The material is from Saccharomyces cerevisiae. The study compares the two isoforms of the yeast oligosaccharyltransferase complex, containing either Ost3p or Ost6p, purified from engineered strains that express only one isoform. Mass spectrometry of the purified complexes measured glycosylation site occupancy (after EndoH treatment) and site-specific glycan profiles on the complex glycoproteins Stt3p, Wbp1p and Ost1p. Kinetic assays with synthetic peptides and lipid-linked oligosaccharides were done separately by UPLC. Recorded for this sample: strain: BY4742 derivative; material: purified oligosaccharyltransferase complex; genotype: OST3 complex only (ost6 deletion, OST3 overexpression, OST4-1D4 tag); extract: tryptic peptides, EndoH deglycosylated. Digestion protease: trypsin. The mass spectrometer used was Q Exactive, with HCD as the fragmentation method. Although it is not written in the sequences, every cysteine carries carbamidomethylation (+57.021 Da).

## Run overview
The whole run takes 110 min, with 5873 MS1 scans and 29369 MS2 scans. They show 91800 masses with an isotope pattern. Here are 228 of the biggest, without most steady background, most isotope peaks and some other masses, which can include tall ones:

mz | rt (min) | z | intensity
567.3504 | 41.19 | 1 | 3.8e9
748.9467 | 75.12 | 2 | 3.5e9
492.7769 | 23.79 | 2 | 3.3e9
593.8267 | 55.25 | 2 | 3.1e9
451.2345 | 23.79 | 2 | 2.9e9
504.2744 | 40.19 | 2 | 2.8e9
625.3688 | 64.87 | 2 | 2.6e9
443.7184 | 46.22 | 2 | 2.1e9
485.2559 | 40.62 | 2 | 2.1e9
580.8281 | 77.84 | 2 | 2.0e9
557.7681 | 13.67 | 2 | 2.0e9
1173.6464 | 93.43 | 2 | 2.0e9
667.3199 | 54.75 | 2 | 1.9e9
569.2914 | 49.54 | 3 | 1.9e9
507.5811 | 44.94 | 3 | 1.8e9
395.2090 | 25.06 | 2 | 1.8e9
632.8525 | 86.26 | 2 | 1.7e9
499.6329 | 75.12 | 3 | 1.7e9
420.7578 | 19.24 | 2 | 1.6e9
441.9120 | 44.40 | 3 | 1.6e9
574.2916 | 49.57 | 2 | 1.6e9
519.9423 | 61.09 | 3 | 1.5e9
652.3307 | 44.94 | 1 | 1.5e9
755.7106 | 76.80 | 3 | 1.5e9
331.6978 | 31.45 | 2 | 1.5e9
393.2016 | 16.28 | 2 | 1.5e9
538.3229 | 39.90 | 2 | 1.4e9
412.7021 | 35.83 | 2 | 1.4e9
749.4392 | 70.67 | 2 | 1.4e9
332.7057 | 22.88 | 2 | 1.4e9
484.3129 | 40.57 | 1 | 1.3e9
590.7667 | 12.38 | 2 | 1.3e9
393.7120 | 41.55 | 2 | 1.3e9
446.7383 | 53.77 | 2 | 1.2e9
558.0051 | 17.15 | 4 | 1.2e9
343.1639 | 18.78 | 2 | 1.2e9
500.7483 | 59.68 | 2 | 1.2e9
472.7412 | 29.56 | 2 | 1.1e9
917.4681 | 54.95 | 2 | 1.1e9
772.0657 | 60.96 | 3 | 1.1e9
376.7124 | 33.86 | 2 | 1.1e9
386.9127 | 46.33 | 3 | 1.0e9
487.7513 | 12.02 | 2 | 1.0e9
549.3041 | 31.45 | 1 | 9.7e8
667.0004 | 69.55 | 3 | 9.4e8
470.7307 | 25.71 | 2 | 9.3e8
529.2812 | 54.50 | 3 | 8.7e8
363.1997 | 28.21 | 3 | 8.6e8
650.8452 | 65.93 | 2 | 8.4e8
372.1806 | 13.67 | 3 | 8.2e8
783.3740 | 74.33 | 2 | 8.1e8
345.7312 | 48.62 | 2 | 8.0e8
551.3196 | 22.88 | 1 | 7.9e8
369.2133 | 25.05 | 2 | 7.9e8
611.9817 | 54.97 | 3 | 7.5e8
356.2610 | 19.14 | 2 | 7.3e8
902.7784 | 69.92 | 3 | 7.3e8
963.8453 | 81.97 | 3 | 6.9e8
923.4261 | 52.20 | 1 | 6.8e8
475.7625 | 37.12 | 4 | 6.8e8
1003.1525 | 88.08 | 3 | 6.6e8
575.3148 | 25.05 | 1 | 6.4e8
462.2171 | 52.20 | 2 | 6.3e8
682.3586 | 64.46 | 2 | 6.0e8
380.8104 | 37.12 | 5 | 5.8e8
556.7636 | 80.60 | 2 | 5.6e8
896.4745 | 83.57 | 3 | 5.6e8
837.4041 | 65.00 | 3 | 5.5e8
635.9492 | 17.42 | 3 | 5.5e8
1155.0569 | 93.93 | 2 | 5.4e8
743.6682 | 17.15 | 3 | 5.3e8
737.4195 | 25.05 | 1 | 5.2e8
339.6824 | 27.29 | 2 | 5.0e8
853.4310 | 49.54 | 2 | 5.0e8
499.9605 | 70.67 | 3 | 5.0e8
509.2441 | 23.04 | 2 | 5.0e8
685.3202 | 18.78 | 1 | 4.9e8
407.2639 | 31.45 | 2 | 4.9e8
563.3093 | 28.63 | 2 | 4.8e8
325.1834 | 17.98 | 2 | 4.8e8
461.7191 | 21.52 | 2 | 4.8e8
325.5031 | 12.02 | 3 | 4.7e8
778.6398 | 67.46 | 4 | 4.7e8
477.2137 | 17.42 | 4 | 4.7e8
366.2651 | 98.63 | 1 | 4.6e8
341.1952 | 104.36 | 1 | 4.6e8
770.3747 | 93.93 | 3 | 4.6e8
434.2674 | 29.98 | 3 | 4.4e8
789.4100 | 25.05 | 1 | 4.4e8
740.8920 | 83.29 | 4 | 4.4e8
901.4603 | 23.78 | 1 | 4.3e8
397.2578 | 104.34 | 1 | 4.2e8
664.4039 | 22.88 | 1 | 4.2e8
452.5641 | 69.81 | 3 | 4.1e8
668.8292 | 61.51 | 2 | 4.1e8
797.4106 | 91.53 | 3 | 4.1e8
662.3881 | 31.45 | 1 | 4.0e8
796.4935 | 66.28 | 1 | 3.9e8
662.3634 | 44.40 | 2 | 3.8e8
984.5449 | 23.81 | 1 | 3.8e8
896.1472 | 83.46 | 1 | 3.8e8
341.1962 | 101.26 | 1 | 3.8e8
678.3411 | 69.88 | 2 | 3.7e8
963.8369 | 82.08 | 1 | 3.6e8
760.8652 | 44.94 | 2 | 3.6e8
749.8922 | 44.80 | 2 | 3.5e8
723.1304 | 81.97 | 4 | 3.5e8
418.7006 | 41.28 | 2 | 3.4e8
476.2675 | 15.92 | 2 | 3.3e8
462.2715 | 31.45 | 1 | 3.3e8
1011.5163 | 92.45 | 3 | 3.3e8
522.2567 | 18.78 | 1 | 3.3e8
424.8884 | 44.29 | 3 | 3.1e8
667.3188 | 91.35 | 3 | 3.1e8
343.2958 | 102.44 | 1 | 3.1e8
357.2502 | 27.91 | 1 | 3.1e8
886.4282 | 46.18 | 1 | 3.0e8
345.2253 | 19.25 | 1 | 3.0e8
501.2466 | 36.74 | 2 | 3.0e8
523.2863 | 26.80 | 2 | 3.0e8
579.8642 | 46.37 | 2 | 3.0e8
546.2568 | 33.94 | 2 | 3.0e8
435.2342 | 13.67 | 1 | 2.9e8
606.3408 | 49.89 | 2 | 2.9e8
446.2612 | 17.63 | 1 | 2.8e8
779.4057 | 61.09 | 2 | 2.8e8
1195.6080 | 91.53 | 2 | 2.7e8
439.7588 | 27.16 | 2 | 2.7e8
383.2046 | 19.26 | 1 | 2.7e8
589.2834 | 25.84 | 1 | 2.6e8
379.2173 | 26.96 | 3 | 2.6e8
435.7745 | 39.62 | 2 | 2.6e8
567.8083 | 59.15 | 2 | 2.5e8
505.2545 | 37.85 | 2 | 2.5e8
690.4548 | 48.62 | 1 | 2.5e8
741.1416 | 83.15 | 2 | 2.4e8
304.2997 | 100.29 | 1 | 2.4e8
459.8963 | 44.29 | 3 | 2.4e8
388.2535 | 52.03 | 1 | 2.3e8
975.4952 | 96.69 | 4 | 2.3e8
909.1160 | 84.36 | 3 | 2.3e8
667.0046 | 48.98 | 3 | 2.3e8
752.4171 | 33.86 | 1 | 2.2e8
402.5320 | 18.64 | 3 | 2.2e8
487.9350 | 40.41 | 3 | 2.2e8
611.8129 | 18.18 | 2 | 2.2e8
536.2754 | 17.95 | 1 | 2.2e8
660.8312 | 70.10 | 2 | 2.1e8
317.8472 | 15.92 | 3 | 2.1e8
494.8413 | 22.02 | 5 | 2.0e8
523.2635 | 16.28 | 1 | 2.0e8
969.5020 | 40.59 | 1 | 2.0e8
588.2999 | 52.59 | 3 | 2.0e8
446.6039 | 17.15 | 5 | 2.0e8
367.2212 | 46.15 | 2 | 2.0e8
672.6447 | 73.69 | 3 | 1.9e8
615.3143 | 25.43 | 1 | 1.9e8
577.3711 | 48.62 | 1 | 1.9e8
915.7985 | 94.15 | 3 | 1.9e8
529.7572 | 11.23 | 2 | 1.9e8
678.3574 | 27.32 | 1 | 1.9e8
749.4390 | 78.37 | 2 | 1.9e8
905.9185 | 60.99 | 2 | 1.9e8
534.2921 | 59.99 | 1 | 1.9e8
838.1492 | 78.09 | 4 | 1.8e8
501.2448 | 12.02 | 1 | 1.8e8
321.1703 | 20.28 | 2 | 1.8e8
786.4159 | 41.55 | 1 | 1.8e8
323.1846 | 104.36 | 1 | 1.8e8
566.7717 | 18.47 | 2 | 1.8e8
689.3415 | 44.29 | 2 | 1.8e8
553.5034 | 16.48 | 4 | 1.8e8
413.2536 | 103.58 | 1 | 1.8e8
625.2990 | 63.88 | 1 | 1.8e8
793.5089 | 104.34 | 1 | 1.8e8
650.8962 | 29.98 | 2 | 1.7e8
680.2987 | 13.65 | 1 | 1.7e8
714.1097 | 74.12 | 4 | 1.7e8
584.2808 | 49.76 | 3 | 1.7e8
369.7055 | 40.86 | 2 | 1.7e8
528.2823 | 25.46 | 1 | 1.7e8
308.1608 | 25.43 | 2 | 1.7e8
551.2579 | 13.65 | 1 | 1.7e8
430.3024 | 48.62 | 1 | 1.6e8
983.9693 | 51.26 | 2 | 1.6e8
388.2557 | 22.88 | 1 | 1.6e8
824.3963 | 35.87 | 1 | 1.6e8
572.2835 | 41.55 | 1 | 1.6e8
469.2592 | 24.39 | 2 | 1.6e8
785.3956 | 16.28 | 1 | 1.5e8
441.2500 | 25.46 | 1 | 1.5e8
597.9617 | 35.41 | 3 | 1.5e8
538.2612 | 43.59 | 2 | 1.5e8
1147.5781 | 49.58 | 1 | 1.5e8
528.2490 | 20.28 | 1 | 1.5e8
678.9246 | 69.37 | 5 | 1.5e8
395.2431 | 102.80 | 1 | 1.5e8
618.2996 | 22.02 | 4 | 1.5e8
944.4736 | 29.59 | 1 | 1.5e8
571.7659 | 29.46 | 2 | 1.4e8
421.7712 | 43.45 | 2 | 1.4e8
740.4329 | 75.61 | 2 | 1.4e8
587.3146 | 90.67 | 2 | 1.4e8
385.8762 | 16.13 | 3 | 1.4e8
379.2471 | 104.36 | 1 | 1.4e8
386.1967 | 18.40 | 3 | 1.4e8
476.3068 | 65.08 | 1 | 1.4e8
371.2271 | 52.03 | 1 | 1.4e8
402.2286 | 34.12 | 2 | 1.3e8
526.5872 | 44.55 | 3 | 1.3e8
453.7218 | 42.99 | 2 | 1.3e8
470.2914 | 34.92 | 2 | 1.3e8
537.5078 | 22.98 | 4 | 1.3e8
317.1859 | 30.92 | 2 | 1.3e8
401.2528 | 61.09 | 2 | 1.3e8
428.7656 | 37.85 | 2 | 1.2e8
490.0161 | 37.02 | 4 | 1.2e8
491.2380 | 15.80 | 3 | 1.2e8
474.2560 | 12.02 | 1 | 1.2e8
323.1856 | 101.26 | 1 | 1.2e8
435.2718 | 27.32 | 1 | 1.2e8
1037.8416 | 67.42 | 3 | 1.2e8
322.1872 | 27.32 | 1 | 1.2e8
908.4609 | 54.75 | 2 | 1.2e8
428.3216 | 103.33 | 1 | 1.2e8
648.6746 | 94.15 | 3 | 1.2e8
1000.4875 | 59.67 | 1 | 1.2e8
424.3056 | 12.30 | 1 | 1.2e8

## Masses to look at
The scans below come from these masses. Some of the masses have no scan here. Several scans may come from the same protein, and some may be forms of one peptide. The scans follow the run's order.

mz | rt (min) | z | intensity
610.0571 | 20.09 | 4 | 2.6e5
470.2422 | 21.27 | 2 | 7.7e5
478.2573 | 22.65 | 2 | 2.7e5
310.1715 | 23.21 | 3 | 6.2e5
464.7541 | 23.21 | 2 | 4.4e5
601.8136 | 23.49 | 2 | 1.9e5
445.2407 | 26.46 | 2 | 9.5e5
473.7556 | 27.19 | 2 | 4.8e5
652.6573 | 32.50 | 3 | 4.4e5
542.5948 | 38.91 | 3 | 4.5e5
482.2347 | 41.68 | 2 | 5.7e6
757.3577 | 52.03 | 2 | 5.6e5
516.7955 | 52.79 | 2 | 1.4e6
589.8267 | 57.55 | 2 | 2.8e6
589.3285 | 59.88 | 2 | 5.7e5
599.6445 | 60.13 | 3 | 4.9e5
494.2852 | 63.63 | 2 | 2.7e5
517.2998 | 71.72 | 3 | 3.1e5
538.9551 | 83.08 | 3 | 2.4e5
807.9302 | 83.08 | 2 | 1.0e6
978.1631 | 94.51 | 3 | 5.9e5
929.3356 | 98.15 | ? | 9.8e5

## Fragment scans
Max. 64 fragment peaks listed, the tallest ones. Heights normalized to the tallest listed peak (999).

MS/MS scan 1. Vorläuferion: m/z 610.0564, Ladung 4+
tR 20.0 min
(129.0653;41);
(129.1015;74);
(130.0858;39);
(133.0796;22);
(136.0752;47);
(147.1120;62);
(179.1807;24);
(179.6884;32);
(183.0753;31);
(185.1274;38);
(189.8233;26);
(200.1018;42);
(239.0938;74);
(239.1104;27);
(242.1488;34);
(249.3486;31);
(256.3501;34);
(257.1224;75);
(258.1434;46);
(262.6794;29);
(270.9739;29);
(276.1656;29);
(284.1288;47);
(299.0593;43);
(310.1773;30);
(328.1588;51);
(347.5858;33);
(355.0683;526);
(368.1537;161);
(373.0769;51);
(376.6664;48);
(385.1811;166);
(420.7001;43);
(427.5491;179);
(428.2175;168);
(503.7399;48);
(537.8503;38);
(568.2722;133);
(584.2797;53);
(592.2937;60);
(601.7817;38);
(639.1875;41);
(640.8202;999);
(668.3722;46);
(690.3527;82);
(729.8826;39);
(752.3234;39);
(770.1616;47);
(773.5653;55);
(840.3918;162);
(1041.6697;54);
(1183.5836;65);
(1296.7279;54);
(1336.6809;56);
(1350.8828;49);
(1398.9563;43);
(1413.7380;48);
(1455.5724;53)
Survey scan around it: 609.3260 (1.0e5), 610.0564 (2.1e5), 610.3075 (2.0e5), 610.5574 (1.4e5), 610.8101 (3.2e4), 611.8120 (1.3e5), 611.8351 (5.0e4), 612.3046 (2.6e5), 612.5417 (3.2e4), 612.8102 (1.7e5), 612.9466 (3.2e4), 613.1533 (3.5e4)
Fragment ions: no assignments
Match: unassigned

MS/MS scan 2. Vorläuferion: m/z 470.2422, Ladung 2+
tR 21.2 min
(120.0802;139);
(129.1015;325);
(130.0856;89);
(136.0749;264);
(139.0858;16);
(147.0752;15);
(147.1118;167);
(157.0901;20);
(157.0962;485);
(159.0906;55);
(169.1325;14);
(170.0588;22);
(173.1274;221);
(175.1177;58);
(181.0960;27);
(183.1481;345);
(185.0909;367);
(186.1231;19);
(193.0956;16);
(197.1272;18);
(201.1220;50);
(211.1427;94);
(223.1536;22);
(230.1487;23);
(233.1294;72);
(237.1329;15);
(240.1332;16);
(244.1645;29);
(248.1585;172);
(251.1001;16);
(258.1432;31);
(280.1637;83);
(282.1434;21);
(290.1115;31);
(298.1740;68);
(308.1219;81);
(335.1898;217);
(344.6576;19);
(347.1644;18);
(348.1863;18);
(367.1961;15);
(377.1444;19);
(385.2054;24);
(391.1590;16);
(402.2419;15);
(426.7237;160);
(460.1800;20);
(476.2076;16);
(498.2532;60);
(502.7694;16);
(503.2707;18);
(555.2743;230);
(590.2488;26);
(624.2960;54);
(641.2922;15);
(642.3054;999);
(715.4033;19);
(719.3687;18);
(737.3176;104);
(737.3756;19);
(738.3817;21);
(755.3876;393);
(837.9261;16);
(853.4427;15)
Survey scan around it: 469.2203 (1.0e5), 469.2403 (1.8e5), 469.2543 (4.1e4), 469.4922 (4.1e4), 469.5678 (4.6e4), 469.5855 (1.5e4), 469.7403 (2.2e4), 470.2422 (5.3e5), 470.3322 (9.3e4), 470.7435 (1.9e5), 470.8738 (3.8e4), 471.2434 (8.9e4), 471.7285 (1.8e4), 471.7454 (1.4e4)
Fragment ions: 147.1118 [y1+], 248.1585 [y2+], 335.1898 [y3+], 498.2532 [y4+], 555.2743 [y5+], 642.3054 [y6+], 755.3876 [y7+], 426.7237 [y8++], 185.0909 [b2+], 298.1740 [b3+], 385.2054 [b4+], 129.1015 [y1-H2O+], 130.0856 [y1-NH3+], 230.1487 [y2-H2O+], 624.2960 [y6-H2O+], 737.3756 [y7-H2O+], 280.1637 [b3-H2O+], 367.1961 [b4-H2O+], 157.0962 [a2+], 173.1274 [IS-CO internal], 183.1481 [PI-CO internal], 201.1220 [IS internal], 211.1427 [PI internal], 240.1332 [ISG-H2O internal], 251.1001 [YS internal], 258.1432 [ISG internal], 290.1115 [SGY-H2O internal], 308.1219 [SGY internal], 136.0749 [imm(Y)]
Match: SPISGYSTK (prob. 0.99)

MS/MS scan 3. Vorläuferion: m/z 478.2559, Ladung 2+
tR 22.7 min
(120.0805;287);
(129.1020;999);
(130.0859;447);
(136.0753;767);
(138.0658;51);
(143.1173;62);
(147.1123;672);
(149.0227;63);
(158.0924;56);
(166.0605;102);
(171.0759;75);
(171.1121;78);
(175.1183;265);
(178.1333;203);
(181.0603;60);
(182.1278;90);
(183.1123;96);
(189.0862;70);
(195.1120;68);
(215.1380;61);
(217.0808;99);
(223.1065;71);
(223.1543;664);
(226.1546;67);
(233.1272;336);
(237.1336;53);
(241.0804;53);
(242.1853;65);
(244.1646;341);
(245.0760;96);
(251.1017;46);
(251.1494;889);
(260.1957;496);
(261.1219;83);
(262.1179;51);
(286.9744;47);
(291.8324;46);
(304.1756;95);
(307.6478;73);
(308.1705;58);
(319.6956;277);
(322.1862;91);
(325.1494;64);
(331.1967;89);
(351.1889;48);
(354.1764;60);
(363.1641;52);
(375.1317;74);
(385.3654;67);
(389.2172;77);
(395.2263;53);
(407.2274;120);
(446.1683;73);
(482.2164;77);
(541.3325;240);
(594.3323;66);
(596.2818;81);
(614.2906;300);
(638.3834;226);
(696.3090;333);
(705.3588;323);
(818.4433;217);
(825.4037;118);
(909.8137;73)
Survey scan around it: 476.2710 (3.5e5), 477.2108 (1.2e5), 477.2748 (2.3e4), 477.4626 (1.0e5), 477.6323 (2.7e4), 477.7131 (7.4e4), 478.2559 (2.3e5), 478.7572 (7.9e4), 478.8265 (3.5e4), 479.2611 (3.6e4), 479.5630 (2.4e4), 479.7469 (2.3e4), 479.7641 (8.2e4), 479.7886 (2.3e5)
Fragment ions: 147.1123 [y1+], 260.1957 [y2+], 705.3588 [y6+], 818.4433 [y7+], 251.1494 [b2+], 322.1862 [b3+], 482.2164 [b4+], 696.3090 [b6+], 129.1020 [y1-H2O+], 130.0859 [y1-NH3+], 242.1853 [y2-H2O+], 304.1756 [b3-H2O+], 223.1543 [a2+], 375.1317 [CVD internal], 446.1683 [ACVD internal]
Match: HLACVDLK (prob. 0.99)

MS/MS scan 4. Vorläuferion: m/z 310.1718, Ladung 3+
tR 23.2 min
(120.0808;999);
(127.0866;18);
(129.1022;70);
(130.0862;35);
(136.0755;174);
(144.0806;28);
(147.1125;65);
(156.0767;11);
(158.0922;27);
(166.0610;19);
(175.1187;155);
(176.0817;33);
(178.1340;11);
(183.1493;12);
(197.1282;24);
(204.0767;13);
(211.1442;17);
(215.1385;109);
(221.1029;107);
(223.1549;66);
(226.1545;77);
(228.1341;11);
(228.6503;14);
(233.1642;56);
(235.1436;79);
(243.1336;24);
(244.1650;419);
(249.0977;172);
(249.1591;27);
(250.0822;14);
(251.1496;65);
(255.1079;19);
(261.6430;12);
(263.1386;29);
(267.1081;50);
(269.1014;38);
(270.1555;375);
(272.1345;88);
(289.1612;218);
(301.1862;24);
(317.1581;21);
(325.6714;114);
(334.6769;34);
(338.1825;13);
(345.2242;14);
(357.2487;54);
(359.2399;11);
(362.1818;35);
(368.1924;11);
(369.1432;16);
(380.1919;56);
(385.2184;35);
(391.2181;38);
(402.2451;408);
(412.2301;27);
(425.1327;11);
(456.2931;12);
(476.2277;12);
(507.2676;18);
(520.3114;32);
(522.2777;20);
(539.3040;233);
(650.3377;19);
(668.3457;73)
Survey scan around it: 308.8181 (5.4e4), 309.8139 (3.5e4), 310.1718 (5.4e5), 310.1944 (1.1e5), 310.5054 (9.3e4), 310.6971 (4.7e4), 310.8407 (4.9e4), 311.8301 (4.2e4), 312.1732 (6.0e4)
Fragment ions: 175.1187 [y1+], 289.1612 [y2+], 402.2451 [y3+], 539.3040 [y4+], 270.1555 [y4++], 668.3457 [y5+], 334.6769 [y5++], 391.2181 [y6++], 158.0922 [y1-NH3+], 272.1345 [y2-NH3+], 385.2184 [y3-NH3+], 522.2777 [y4-NH3+], 261.6430 [y4-NH3++], 650.3377 [y5-H2O+], 325.6714 [y5-H2O++], 233.1642 [a2+], 215.1385 [LE-CO internal], 223.1549 [HI-CO internal], 228.1341 [IN internal], 243.1336 [LE internal], 249.0977 [EH-H2O internal], 251.1496 [HI internal], 267.1081 [EH internal], 362.1818 [LEH-H2O internal], 380.1919 [LEH internal], 120.0808 [imm(F)]
Match: FLEHINR (prob. 0.99)

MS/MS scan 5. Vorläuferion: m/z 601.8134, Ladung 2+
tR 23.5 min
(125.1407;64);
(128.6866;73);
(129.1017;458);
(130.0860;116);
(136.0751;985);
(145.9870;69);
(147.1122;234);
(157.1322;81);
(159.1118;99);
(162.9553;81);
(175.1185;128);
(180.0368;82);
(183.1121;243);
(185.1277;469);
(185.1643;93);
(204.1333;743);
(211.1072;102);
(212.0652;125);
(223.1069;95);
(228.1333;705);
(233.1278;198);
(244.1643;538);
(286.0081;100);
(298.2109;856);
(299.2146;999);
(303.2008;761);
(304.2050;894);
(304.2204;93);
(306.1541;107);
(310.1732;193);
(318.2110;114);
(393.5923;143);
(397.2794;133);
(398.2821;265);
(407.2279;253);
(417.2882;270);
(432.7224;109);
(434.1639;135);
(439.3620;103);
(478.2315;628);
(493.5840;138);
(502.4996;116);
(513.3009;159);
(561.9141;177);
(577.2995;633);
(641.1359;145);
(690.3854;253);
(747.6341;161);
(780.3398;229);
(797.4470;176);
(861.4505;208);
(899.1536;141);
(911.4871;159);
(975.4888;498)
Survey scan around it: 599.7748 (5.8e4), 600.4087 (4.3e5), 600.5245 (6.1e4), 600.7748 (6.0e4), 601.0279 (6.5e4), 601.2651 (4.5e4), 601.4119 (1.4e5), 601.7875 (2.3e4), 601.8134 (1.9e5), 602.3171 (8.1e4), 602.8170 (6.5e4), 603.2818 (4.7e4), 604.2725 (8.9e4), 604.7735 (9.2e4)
Fragment ions: 147.1122 [y1+], 244.1643 [y2+], 478.2315 [y4+], 577.2995 [y5+], 690.3854 [y6+], 861.4505 [y8+], 975.4888 [y9+], 228.1333 [b2+], 129.1017 [y1-H2O+], 130.0860 [y1-NH3+], 513.3009 [y5-CH4SO+], 797.4470 [y8-CH4SO+], 911.4871 [y9-CH4SO+], 211.1072 [b2-NH3+]
Match: INNGNIVSM[+15.9949]PK (prob. 0.99)

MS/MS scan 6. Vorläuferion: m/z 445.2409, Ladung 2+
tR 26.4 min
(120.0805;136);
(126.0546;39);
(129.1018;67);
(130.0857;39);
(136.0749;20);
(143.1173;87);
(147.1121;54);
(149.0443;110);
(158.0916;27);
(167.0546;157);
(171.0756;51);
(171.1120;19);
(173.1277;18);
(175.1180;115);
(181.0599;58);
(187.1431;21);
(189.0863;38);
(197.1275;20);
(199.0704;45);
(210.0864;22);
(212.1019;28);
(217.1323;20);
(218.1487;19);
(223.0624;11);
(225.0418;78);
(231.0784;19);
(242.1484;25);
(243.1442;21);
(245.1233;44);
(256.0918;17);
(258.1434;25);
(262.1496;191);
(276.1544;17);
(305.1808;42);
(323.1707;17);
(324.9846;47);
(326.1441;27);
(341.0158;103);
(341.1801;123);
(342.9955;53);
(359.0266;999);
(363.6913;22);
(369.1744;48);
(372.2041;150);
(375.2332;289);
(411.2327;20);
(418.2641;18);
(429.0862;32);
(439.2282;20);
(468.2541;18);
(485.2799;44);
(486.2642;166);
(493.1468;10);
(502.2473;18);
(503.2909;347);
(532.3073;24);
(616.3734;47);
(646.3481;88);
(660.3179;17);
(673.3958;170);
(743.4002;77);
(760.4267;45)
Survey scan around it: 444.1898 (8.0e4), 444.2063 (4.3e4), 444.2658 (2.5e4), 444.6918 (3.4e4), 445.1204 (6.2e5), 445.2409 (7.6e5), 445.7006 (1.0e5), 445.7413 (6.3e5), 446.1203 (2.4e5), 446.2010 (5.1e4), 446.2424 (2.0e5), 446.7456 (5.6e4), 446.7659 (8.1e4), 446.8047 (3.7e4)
Fragment ions: 175.1180 [y1+], 262.1496 [y2+], 375.2332 [y3+], 503.2909 [y4+], 616.3734 [y5+], 673.3958 [y6+], 760.4267 [y7+], 158.0916 [y1-NH3+], 245.1233 [y2-NH3+], 485.2799 [y4-H2O+], 486.2642 [y4-NH3+], 243.1442 [y4-H2O++], 743.4002 [y7-NH3+], 372.2041 [y7-NH3++], 199.0704 [b2-H2O+], 256.0918 [b3-H2O+], 369.1744 [b4-H2O+], 189.0863 [a2+], 258.1434 [SGL internal]
Match: ESGLQLSR (prob. 0.99)

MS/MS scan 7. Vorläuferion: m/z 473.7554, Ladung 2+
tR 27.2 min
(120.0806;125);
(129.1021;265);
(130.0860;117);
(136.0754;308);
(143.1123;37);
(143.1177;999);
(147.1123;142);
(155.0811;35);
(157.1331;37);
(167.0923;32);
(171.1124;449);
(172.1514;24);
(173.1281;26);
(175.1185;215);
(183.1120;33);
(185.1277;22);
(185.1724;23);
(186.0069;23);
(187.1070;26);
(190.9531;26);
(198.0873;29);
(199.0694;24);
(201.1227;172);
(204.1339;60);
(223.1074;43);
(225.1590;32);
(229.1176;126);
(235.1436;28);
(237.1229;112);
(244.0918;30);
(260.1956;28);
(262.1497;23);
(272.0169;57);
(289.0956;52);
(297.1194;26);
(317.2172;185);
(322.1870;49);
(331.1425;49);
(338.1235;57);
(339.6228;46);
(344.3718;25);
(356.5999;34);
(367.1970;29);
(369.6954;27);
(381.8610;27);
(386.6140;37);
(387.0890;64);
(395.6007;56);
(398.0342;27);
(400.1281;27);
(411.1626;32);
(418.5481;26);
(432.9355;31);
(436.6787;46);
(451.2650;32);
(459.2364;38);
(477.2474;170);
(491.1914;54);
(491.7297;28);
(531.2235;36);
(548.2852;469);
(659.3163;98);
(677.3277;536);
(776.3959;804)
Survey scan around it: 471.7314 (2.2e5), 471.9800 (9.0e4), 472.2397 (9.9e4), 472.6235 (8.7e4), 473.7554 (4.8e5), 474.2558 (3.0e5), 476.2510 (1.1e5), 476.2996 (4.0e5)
Fragment ions: 147.1123 [y1+], 260.1956 [y2+], 317.2172 [y3+], 477.2474 [y4+], 548.2852 [y5+], 677.3277 [y6+], 776.3959 [y7+], 171.1124 [b2+], 129.1021 [y1-H2O+], 130.0860 [y1-NH3+], 459.2364 [y4-H2O+], 659.3163 [y6-H2O+], 143.1177 [a2+], 201.1227 [VE-CO internal], 229.1176 [VE internal], 289.0956 [ACG internal], 331.1425 [CGL internal]
Match: AVVEACGLK (prob. 0.99)

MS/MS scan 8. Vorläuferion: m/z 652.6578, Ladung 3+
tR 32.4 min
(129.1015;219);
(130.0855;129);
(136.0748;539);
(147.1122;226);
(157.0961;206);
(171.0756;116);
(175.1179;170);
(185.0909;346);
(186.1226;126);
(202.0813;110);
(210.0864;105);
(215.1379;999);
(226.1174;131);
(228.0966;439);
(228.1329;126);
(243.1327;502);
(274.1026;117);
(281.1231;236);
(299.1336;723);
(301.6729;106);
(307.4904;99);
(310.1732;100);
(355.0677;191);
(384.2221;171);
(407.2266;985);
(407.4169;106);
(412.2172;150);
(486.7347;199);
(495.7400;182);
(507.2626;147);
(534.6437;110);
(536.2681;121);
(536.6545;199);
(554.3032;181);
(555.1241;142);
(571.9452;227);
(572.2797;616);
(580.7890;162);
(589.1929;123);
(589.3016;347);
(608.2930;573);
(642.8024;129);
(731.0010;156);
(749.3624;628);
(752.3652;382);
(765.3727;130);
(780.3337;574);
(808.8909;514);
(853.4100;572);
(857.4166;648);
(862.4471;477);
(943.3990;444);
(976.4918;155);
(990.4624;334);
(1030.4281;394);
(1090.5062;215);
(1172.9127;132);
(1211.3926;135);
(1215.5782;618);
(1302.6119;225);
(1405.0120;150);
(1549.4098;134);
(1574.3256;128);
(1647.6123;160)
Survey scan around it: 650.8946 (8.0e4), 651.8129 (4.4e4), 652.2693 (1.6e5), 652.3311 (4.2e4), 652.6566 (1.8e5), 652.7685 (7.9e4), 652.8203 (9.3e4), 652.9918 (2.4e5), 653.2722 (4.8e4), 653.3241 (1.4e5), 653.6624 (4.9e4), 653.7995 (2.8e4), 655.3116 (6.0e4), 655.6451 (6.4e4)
Fragment ions: 175.1179 [y1+], 589.3016 [y5+], 752.3652 [y6+], 853.4100 [y7+], 990.4624 [y8+], 495.7400 [y8++], 1215.5782 [y10+], 608.2930 [y10++], 1302.6119 [y11+], 765.3727 [y13++], 808.8909 [y14++], 857.4166 [y15++], 571.9452 [y15+++], 243.1327 [b2+], 572.2797 [y5-NH3+], 486.7347 [y8-H2O++], 642.8024 [y11-H2O++], 215.1379 [a2+], 157.0961 [PS-CO internal], 185.0909 [PS internal], 202.0813 [SN internal], 226.1174 [PQ internal], 228.1329 [NI internal], 281.1231 [PSN-H2O internal], 299.1336 [PSN internal], 412.2172 [PSNI internal], 136.0748 [imm(Y)]
Match: IEPSNISPQHTYSNNVR (prob. 0.99)

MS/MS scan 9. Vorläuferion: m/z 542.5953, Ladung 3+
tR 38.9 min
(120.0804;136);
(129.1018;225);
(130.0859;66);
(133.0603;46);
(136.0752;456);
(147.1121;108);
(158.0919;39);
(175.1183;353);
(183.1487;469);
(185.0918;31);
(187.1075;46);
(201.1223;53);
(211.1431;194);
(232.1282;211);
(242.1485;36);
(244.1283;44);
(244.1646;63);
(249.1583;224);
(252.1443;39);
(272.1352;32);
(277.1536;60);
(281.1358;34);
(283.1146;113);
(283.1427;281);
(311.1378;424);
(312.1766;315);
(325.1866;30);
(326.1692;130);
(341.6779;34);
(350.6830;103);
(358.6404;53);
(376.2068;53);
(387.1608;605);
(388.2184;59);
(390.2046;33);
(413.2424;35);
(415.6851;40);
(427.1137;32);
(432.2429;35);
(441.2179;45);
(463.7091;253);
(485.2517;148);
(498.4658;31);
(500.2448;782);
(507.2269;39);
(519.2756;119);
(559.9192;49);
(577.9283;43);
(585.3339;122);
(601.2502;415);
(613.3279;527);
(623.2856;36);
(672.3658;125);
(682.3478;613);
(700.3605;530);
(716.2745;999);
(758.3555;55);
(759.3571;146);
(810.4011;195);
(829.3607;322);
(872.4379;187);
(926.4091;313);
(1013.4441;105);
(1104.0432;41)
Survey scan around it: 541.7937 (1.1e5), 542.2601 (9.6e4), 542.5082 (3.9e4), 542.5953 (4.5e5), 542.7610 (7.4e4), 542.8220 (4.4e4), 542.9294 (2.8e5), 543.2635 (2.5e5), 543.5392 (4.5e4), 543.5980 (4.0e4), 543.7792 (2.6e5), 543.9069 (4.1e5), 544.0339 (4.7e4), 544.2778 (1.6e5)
Fragment ions: 175.1183 [y1+], 312.1766 [y2+], 441.2179 [y3+], 601.2502 [y4+], 716.2745 [y5+], 358.6404 [y5++], 829.3607 [y6+], 926.4091 [y7+], 463.7091 [y7++], 1013.4441 [y8+], 507.2269 [y8++], 272.1352 [b2+], 387.1608 [b3+], 500.2448 [b4+], 613.3279 [b5+], 700.3605 [b6+], 350.6830 [b6++], 158.0919 [y1-NH3+], 682.3478 [b6-H2O+], 341.6779 [b6-H2O++], 390.2046 [b7-H2O++], 585.3339 [a5+], 672.3658 [a6+], 183.1487 [PI-CO internal], 185.0918 [SP internal], 201.1223 [LS internal], 211.1431 [PI internal], 326.1692 [PID internal]
Match: RDDILSPIDCEHR (prob. 0.99)

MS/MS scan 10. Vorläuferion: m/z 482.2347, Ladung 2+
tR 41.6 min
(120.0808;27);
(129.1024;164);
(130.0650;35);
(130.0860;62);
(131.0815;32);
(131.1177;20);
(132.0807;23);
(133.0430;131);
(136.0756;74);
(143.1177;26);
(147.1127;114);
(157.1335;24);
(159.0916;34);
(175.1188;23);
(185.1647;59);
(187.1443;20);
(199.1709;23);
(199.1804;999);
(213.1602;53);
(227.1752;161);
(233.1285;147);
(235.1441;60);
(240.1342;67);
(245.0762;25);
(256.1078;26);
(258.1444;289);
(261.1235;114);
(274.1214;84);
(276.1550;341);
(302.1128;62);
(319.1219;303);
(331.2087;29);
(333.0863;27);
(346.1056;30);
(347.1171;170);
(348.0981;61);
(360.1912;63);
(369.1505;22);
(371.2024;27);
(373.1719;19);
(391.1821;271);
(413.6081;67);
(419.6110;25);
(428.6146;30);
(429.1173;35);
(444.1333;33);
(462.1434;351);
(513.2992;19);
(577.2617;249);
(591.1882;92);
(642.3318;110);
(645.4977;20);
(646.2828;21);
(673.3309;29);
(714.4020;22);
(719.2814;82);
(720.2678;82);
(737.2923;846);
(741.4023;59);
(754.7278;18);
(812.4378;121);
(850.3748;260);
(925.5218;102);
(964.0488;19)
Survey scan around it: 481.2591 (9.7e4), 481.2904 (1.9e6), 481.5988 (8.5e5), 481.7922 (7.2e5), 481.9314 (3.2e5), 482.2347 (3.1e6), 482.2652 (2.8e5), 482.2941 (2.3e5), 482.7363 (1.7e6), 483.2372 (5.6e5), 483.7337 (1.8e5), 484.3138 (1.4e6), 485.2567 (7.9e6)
Fragment ions: 147.1127 [y1+], 276.1550 [y2+], 391.1821 [y3+], 577.2617 [y4+], 737.2923 [y5+], 369.1505 [y5++], 850.3748 [y6+], 227.1752 [b2+], 129.1024 [y1-H2O+], 130.0860 [y1-NH3+], 258.1444 [y2-H2O+], 373.1719 [y3-H2O+], 719.2814 [y5-H2O+], 720.2678 [y5-NH3+], 199.1804 [a2+], 245.0762 [DE internal], 274.1214 [IC internal], 302.1128 [WD internal], 319.1219 [CW-CO internal], 347.1171 [CW internal], 462.1434 [CWD internal], 591.1882 [CWDE internal], 133.0430 [imm(C(cam))], 159.0916 [imm(W)]
Match: IICWDEK (prob. 0.99)
Apparently also in the isolation window: ASPYVIAVSSHGVR (3+, m/z 481.60): 175.1188 [y1+], 331.2087 [y3+], 642.3318 [y6+], 741.4023 [y7+], 812.4378 [y8+], 925.5218 [y9+]

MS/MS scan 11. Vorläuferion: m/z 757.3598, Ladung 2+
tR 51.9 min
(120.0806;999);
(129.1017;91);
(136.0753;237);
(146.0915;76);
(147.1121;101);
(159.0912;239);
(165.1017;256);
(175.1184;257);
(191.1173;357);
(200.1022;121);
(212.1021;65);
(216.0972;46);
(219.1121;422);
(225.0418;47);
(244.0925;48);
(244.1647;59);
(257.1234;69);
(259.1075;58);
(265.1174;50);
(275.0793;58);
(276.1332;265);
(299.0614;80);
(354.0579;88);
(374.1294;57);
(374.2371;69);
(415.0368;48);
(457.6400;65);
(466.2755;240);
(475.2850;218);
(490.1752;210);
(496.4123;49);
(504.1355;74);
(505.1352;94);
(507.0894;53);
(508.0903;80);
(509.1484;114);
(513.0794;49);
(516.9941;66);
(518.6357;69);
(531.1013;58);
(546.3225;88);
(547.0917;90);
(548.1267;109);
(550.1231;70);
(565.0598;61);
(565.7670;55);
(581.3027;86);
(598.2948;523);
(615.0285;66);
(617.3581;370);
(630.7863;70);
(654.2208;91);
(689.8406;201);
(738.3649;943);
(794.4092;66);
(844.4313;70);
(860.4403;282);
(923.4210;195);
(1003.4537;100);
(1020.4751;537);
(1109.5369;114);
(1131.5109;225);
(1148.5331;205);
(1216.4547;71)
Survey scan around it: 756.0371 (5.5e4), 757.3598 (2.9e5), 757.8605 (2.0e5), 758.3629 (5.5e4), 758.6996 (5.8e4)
Fragment ions: 147.1121 [y1+], 374.2371 [y3+], 475.2850 [y4+], 546.3225 [y5+], 617.3581 [y6+], 860.4403 [y8+], 1020.4751 [y9+], 1148.5331 [y10+], 219.1121 [b2+], 129.1017 [y1-H2O+], 1003.4537 [y9-NH3+], 1131.5109 [y10-NH3+], 565.7670 [y10-H2O++], 191.1173 [a2+], 120.0806 [imm(F)]
Match: FAFQCNEAATNLK (prob. 0.99)

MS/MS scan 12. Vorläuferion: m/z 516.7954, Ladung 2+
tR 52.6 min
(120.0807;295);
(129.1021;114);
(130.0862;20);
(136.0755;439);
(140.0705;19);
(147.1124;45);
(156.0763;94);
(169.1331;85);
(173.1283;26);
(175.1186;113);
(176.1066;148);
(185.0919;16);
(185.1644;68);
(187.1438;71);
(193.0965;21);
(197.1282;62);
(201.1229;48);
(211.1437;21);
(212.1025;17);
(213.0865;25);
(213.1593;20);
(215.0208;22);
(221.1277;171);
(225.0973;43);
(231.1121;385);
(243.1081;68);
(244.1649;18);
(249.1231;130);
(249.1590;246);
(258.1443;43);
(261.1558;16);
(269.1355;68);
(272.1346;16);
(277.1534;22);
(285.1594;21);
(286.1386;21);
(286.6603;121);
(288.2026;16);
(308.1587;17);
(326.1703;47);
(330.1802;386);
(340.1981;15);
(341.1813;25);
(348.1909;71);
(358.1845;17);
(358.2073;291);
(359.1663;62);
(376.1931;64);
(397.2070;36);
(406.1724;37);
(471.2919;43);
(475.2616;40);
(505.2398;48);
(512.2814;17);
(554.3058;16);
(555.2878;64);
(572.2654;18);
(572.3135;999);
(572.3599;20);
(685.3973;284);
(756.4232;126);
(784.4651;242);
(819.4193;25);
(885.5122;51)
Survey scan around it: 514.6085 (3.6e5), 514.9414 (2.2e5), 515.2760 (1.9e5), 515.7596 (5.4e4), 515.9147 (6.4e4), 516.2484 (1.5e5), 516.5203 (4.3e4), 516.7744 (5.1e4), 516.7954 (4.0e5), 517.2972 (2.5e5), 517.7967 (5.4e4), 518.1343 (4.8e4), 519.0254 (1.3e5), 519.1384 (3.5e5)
Fragment ions: 175.1186 [y1+], 376.1931 [y3+], 475.2616 [y4+], 572.3135 [y5+], 286.6603 [y5++], 685.3973 [y6+], 784.4651 [y7+], 885.5122 [y8+], 249.1231 [b2+], 348.1909 [b3+], 272.1346 [y2-NH3+], 358.1845 [y3-H2O+], 359.1663 [y3-NH3+], 554.3058 [y5-H2O+], 555.2878 [y5-NH3+], 231.1121 [b2-H2O+], 330.1802 [b3-H2O+], 221.1277 [a2+], 169.1331 [PV-CO internal], 173.1283 [TV-CO internal], 185.1644 [VL-CO internal], 197.1282 [PV internal], 201.1229 [TV internal], 211.1437 [LP internal], 213.1593 [VL internal], 120.0807 [imm(F)]
Match: FTVLPVSNR (prob. 0.99)

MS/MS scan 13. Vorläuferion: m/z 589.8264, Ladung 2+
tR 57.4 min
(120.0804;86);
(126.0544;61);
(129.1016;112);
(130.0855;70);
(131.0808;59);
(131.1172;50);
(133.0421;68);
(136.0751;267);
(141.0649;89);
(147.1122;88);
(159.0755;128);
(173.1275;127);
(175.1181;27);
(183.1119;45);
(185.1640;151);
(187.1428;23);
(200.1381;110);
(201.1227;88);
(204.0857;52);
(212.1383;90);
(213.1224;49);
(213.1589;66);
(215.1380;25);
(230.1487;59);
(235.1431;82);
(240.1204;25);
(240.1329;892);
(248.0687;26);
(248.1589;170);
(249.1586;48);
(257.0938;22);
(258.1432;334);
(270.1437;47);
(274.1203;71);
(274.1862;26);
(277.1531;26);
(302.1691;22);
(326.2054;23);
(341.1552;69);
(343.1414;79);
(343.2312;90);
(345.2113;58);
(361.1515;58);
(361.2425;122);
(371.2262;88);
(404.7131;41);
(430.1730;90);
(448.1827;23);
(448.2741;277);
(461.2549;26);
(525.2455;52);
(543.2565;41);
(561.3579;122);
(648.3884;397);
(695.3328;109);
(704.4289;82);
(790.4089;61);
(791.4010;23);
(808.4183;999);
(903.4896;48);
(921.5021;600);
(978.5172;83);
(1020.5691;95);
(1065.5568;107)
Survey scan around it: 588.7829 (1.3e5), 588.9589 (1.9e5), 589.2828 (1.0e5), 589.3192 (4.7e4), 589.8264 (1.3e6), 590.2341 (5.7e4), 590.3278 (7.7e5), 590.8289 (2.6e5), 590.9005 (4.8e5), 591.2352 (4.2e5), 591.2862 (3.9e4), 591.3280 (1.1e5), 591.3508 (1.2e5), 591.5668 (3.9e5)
Fragment ions: 147.1122 [y1+], 248.1589 [y2+], 361.2425 [y3+], 448.2741 [y4+], 561.3579 [y5+], 648.3884 [y6+], 808.4183 [y7+], 404.7131 [y7++], 921.5021 [y8+], 461.2549 [y8++], 1020.5691 [y9+], 159.0755 [b2+], 258.1432 [b3+], 371.2262 [b4+], 129.1016 [y1-H2O+], 130.0855 [y1-NH3+], 343.2312 [y3-H2O+], 790.4089 [y7-H2O+], 903.4896 [y8-H2O+], 141.0649 [b2-H2O+], 240.1329 [b3-H2O+], 131.0808 [a2+], 230.1487 [a3+], 173.1275 [TV-CO internal], 183.1119 [TV-H2O internal], 185.1640 [VL-CO internal], 187.1428 [LT-CO internal], 201.1227 [TV internal], 213.1589 [VL internal], 215.1380 [LT internal], 248.0687 [CS internal], 274.1203 [LC internal], 302.1691 [SLT internal], 343.1414 [LCS-H2O internal], 361.1515 [LCS internal], 448.1827 [CSLS internal], 133.0421 [imm(C(cam))]
Match: GTVLCSLSLTK (prob. 0.99)

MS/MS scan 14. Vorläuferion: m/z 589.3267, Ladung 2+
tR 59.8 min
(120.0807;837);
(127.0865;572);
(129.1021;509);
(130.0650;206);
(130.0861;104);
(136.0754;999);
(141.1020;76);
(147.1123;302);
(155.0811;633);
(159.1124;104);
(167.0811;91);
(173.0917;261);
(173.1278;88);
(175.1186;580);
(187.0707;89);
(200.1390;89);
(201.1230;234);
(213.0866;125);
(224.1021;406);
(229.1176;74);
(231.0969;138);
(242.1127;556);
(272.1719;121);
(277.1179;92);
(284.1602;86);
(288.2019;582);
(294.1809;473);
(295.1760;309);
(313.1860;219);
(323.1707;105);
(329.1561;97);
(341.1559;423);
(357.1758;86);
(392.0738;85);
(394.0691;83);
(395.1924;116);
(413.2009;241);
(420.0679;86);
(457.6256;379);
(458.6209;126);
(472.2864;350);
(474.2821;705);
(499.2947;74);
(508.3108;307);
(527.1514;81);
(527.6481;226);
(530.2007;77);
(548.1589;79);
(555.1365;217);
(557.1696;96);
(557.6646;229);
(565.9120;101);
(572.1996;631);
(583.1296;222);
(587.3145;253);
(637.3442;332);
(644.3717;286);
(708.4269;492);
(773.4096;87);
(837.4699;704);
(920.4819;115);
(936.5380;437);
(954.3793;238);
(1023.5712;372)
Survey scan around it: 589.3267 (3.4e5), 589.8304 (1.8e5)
Fragment ions: 147.1123 [y1+], 294.1809 [y2+], 508.3108 [y4+], 708.4269 [y6+], 837.4699 [y7+], 936.5380 [y8+], 1023.5712 [y9+], 155.0811 [b2+], 242.1127 [b3+], 129.1021 [y1-H2O+], 130.0861 [y1-NH3+], 224.1021 [b3-H2O+], 323.1707 [b4-H2O+], 127.0865 [a2+], 284.1602 [PSV internal], 413.2009 [PSVE internal], 120.0807 [imm(F)]
Match: GPSVETVTIFK (prob. 0.99)

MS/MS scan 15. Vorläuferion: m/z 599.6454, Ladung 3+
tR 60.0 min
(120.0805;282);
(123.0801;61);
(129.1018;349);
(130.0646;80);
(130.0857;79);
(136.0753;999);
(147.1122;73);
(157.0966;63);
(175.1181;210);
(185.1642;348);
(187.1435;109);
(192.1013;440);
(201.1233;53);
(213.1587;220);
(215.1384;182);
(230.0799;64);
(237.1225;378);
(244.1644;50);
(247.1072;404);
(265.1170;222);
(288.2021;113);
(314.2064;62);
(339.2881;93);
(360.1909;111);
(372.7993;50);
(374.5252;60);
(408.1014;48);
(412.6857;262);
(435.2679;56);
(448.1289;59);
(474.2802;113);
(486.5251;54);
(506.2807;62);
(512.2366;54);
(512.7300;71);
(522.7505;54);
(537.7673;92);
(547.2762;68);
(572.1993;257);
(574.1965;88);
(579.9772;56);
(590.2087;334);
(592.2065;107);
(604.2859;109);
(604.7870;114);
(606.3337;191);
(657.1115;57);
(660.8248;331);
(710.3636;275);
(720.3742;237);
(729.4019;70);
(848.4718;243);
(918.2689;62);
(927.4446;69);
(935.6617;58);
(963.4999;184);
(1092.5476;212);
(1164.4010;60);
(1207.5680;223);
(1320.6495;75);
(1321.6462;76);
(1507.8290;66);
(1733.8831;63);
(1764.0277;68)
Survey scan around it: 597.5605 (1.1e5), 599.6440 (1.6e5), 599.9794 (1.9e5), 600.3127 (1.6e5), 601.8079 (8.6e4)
Fragment ions: 175.1181 [y1+], 288.2021 [y2+], 435.2679 [y3+], 606.3337 [y5+], 720.3742 [y6+], 848.4718 [y7+], 963.4999 [y8+], 1092.5476 [y9+], 1207.5680 [y10+], 604.2859 [y10++], 1320.6495 [y11+], 660.8248 [y11++], 710.3636 [y12++], 265.1170 [b2+], 537.7673 [y9-H2O++], 247.1072 [b2-H2O+], 360.1909 [b3-H2O+], 237.1225 [a2+], 185.1642 [LV-CO internal], 187.1435 [TL-CO internal], 213.1587 [LV internal], 215.1384 [TL internal], 314.2064 [TLV internal], 120.0805 [imm(F)], 136.0753 [imm(Y)], 604.7870 [y10++ iso1], 1321.6462 [y11+ iso1]
Match: YTLVIDEDKNGNFIR (prob. 0.99)

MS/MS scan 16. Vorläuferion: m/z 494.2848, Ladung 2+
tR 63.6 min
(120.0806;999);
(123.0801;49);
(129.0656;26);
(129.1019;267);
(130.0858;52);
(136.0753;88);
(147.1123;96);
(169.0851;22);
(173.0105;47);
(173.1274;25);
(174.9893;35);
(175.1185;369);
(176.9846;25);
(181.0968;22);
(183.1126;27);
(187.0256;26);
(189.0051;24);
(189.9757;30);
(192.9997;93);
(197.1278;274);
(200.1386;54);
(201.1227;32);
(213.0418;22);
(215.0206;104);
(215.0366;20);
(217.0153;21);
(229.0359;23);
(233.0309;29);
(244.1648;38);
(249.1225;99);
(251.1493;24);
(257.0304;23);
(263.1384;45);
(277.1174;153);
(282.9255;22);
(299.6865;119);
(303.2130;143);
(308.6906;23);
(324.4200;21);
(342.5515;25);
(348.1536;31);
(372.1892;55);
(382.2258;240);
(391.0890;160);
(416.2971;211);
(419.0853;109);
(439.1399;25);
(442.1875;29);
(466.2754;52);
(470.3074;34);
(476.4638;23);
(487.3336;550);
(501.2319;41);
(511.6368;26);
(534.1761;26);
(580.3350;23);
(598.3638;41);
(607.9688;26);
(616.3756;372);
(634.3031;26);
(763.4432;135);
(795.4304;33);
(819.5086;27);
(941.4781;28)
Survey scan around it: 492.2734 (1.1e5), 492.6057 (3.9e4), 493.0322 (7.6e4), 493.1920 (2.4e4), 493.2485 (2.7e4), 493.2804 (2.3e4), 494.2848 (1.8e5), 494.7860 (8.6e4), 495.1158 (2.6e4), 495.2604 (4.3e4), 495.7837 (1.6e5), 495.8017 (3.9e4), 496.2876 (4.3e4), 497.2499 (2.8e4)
Fragment ions: 175.1185 [y1+], 303.2130 [y2+], 416.2971 [y3+], 487.3336 [y4+], 616.3756 [y5+], 308.6906 [y5++], 763.4432 [y6+], 382.2258 [y6++], 372.1892 [b3+], 501.2319 [b4+], 470.3074 [y4-NH3+], 598.3638 [y5-H2O+], 299.6865 [y5-H2O++], 795.4304 [b7-H2O+], 197.1278 [a2+], 249.1225 [FE-CO internal], 277.1174 [FE internal], 348.1536 [FEA internal], 120.0806 [imm(F)]
Match: [-17.0265]-QIFEALKR (prob. 0.99)

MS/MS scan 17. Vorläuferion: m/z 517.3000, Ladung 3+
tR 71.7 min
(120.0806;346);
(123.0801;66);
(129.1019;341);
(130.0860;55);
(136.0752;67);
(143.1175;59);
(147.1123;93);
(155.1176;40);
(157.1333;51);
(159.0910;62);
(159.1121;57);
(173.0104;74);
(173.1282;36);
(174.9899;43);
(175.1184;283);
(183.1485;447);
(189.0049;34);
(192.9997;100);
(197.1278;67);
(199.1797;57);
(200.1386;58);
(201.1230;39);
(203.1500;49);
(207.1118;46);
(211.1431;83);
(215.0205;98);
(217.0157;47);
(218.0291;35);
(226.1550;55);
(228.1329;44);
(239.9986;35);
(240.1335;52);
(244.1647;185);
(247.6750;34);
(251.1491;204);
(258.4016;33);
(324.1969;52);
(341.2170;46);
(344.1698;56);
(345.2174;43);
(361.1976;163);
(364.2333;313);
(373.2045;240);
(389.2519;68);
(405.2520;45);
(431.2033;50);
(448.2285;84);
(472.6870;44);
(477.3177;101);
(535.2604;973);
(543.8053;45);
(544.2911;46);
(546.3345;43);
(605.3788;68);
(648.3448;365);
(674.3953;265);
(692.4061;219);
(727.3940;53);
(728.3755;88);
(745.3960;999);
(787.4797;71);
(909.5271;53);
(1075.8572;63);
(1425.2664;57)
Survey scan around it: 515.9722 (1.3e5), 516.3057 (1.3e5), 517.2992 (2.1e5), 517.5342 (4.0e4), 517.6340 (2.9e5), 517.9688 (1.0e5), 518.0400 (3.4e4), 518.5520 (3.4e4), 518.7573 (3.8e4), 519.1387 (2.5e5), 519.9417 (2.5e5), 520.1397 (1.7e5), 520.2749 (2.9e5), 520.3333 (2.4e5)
Fragment ions: 175.1184 [y1+], 361.1976 [y2+], 448.2285 [y3+], 535.2604 [y4+], 648.3448 [y5+], 745.3960 [y6+], 373.2045 [y6++], 364.2333 [b3+], 477.3177 [b4+], 605.3788 [b5+], 692.4061 [b6+], 344.1698 [y2-NH3+], 431.2033 [y3-NH3+], 728.3755 [y6-NH3+], 674.3953 [b6-H2O+], 787.4797 [b7-H2O+], 199.1797 [a2+], 173.1282 [SL-CO internal], 183.1485 [LP-CO internal], 201.1230 [SL internal], 211.1431 [LP internal], 251.1491 [LH internal], 159.0910 [imm(W)]
Match: ILHLQSLPISSWR (prob. 0.99)

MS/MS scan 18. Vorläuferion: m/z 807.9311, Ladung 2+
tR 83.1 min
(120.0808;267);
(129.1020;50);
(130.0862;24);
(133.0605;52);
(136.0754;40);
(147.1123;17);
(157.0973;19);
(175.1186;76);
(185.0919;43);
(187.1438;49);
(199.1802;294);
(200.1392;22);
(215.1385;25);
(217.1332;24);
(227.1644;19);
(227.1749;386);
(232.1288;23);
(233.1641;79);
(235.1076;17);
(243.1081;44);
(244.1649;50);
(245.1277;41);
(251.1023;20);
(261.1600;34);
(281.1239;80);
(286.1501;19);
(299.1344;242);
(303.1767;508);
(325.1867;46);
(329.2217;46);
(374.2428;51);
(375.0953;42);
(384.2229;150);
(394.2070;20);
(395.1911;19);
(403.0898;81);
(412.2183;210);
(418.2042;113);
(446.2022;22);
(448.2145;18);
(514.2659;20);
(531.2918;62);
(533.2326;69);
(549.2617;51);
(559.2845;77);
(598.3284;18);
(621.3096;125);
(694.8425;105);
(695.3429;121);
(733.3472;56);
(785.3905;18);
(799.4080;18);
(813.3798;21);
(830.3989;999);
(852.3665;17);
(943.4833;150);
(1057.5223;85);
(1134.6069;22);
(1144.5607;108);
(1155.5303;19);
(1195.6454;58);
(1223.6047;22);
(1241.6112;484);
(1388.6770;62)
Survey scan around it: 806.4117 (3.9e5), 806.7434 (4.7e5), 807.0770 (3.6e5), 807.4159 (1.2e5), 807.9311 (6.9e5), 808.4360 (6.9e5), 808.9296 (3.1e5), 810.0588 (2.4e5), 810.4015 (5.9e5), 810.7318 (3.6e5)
Fragment ions: 175.1186 [y1+], 303.1767 [y2+], 418.2042 [y3+], 533.2326 [y4+], 733.3472 [y6+], 830.3989 [y7+], 943.4833 [y8+], 1057.5223 [y9+], 1144.5607 [y10+], 1241.6112 [y11+], 621.3096 [y11++], 1388.6770 [y12+], 694.8425 [y12++], 227.1749 [b2+], 374.2428 [b3+], 286.1501 [y2-NH3+], 813.3798 [y7-NH3+], 1223.6047 [y11-H2O+], 199.1802 [a2+], 799.4080 [p-NH3++], 157.0973 [PS-CO internal], 185.0919 [PS internal], 217.1332 [FP-CO internal], 233.1641 [LF-CO internal], 245.1277 [FP internal], 261.1600 [LF internal], 281.1239 [PSN-H2O internal], 299.1344 [PSN internal], 325.1867 [NLP internal], 412.2183 [PSNL internal], 446.2022 [FPSN internal], 120.0808 [imm(F)], 695.3429 [y12++ iso1]
Match: LLFPSNLPSIDDQR (prob. 0.99)

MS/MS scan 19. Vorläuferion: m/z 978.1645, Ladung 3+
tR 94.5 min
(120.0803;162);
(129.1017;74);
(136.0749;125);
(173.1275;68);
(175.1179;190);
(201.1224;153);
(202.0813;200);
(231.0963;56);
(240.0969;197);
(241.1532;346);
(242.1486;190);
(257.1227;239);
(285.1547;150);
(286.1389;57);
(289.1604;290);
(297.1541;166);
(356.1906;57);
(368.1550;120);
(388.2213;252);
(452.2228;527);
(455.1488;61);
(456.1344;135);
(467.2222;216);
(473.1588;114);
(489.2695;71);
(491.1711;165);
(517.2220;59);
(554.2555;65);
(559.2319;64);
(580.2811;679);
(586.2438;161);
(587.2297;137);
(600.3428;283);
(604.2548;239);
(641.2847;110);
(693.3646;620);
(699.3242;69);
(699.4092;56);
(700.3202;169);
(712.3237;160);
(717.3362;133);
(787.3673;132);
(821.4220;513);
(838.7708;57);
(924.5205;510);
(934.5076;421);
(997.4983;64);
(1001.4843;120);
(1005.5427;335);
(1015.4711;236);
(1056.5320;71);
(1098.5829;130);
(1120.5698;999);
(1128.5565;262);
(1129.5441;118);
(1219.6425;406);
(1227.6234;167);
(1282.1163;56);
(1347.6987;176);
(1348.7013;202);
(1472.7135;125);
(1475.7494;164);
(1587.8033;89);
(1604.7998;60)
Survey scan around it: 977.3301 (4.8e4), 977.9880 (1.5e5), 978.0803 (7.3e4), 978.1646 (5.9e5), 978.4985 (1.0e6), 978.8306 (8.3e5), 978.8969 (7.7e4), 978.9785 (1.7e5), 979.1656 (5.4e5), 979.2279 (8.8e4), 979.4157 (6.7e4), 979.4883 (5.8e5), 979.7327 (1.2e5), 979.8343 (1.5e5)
Fragment ions: 175.1179 [y1+], 289.1604 [y2+], 452.2228 [y3+], 580.2811 [y4+], 693.3646 [y5+], 821.4220 [y6+], 934.5076 [y7+], 1005.5427 [y8+], 1120.5698 [y9+], 1219.6425 [y10+], 1347.6987 [y11+], 1475.7494 [y12+], 202.0813 [b2+], 491.1711 [b5+], 604.2548 [b6+], 717.3362 [b7+], 1001.4843 [b10+], 1129.5441 [b11+], 473.1588 [b5-H2O+], 586.2438 [b6-H2O+], 587.2297 [b6-NH3+], 699.3242 [b7-H2O+], 173.1275 [SL-CO internal], 201.1224 [SL internal], 242.1486 [LQ internal], 257.1227 [QQ internal], 285.1547 [LGN internal], 286.1389 [VDA internal], 356.1906 [NLQ internal], 136.0749 [imm(Y)], 1348.7013 [y11+ iso1]
Match: SNSSDILGNLQSLQQQVDALQIQYNR (prob. 0.99)

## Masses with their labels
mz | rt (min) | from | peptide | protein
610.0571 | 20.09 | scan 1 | unknown | -
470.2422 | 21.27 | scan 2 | SPISGYSTK | TCD1
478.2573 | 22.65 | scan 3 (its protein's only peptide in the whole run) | HLACVDLK | DDI1 (rests on one peptide)
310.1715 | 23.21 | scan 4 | FLEHINR | GPI15
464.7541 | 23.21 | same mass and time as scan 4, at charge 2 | FLEHINR | GPI15
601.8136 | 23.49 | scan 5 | INNGNIVSM[+15.9949]PK | SCD5
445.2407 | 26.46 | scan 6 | ESGLQLSR | GPI15
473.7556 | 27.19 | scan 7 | AVVEACGLK | YBT1
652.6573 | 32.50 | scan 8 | IEPSNISPQHTYSNNVR | SCD5
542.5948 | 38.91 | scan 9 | RDDILSPIDCEHR | TCD1
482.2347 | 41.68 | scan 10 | IICWDEK | YBR096W
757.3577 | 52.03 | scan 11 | FAFQCNEAATNLK | YBR220C
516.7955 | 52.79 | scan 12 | FTVLPVSNR | GPI15
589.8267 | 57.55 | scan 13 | GTVLCSLSLTK | YBR096W
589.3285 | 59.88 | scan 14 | GPSVETVTIFK | GPI15
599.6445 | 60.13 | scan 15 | YTLVIDEDKNGNFIR | GPI15
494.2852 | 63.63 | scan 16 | [-17.0265]-QIFEALKR | YBT1
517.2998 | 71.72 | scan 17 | ILHLQSLPISSWR | YBR220C (or a close relative)
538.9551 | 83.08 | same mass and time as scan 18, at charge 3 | LLFPSNLPSIDDQR | GPI15
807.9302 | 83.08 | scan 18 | LLFPSNLPSIDDQR | GPI15
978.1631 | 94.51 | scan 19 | SNSSDILGNLQSLQQQVDALQIQYNR | SCD5
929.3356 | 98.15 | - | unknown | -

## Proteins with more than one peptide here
- Scans 2 and 9: 2 peptides of tRNA threonylcarbamoyladenosine dehydratase 1 (TCD1, P38756). These scans cover residues 254-266 and 359-367 of its 429 residues.
- Scans 4, 6, 12, 14, 15 and 18: 6 peptides of Phosphatidylinositol N-acetylglucosaminyltransferase subunit GPI15 (GPI15, P53961). These scans cover residues 19-42, 83-89, 118-136 and 194-207 of its 229 residues.
- Scans 5, 8 and 19: 3 peptides of Protein SCD5 (SCD5, P34758). These scans cover residues 558-585 and 845-870 of its 872 residues.
- Scans 7 and 16: 2 peptides of ATP-dependent bile acid permease (YBT1, P32386). These scans cover residues 806-814 and 1486-1493 of its 1661 residues.
- Scans 10 and 13: 2 peptides of Probable thioesterase YBR096W (YBR096W, P38256). These scans cover residues 141-147 and 160-170 of its 230 residues.
- Scans 11 and 17: 2 peptides of Uncharacterized membrane protein YBR220C (YBR220C, P38318). These scans cover residues 308-320 and 546-558 of its 560 residues. 1 of the peptides could also come from a close relative.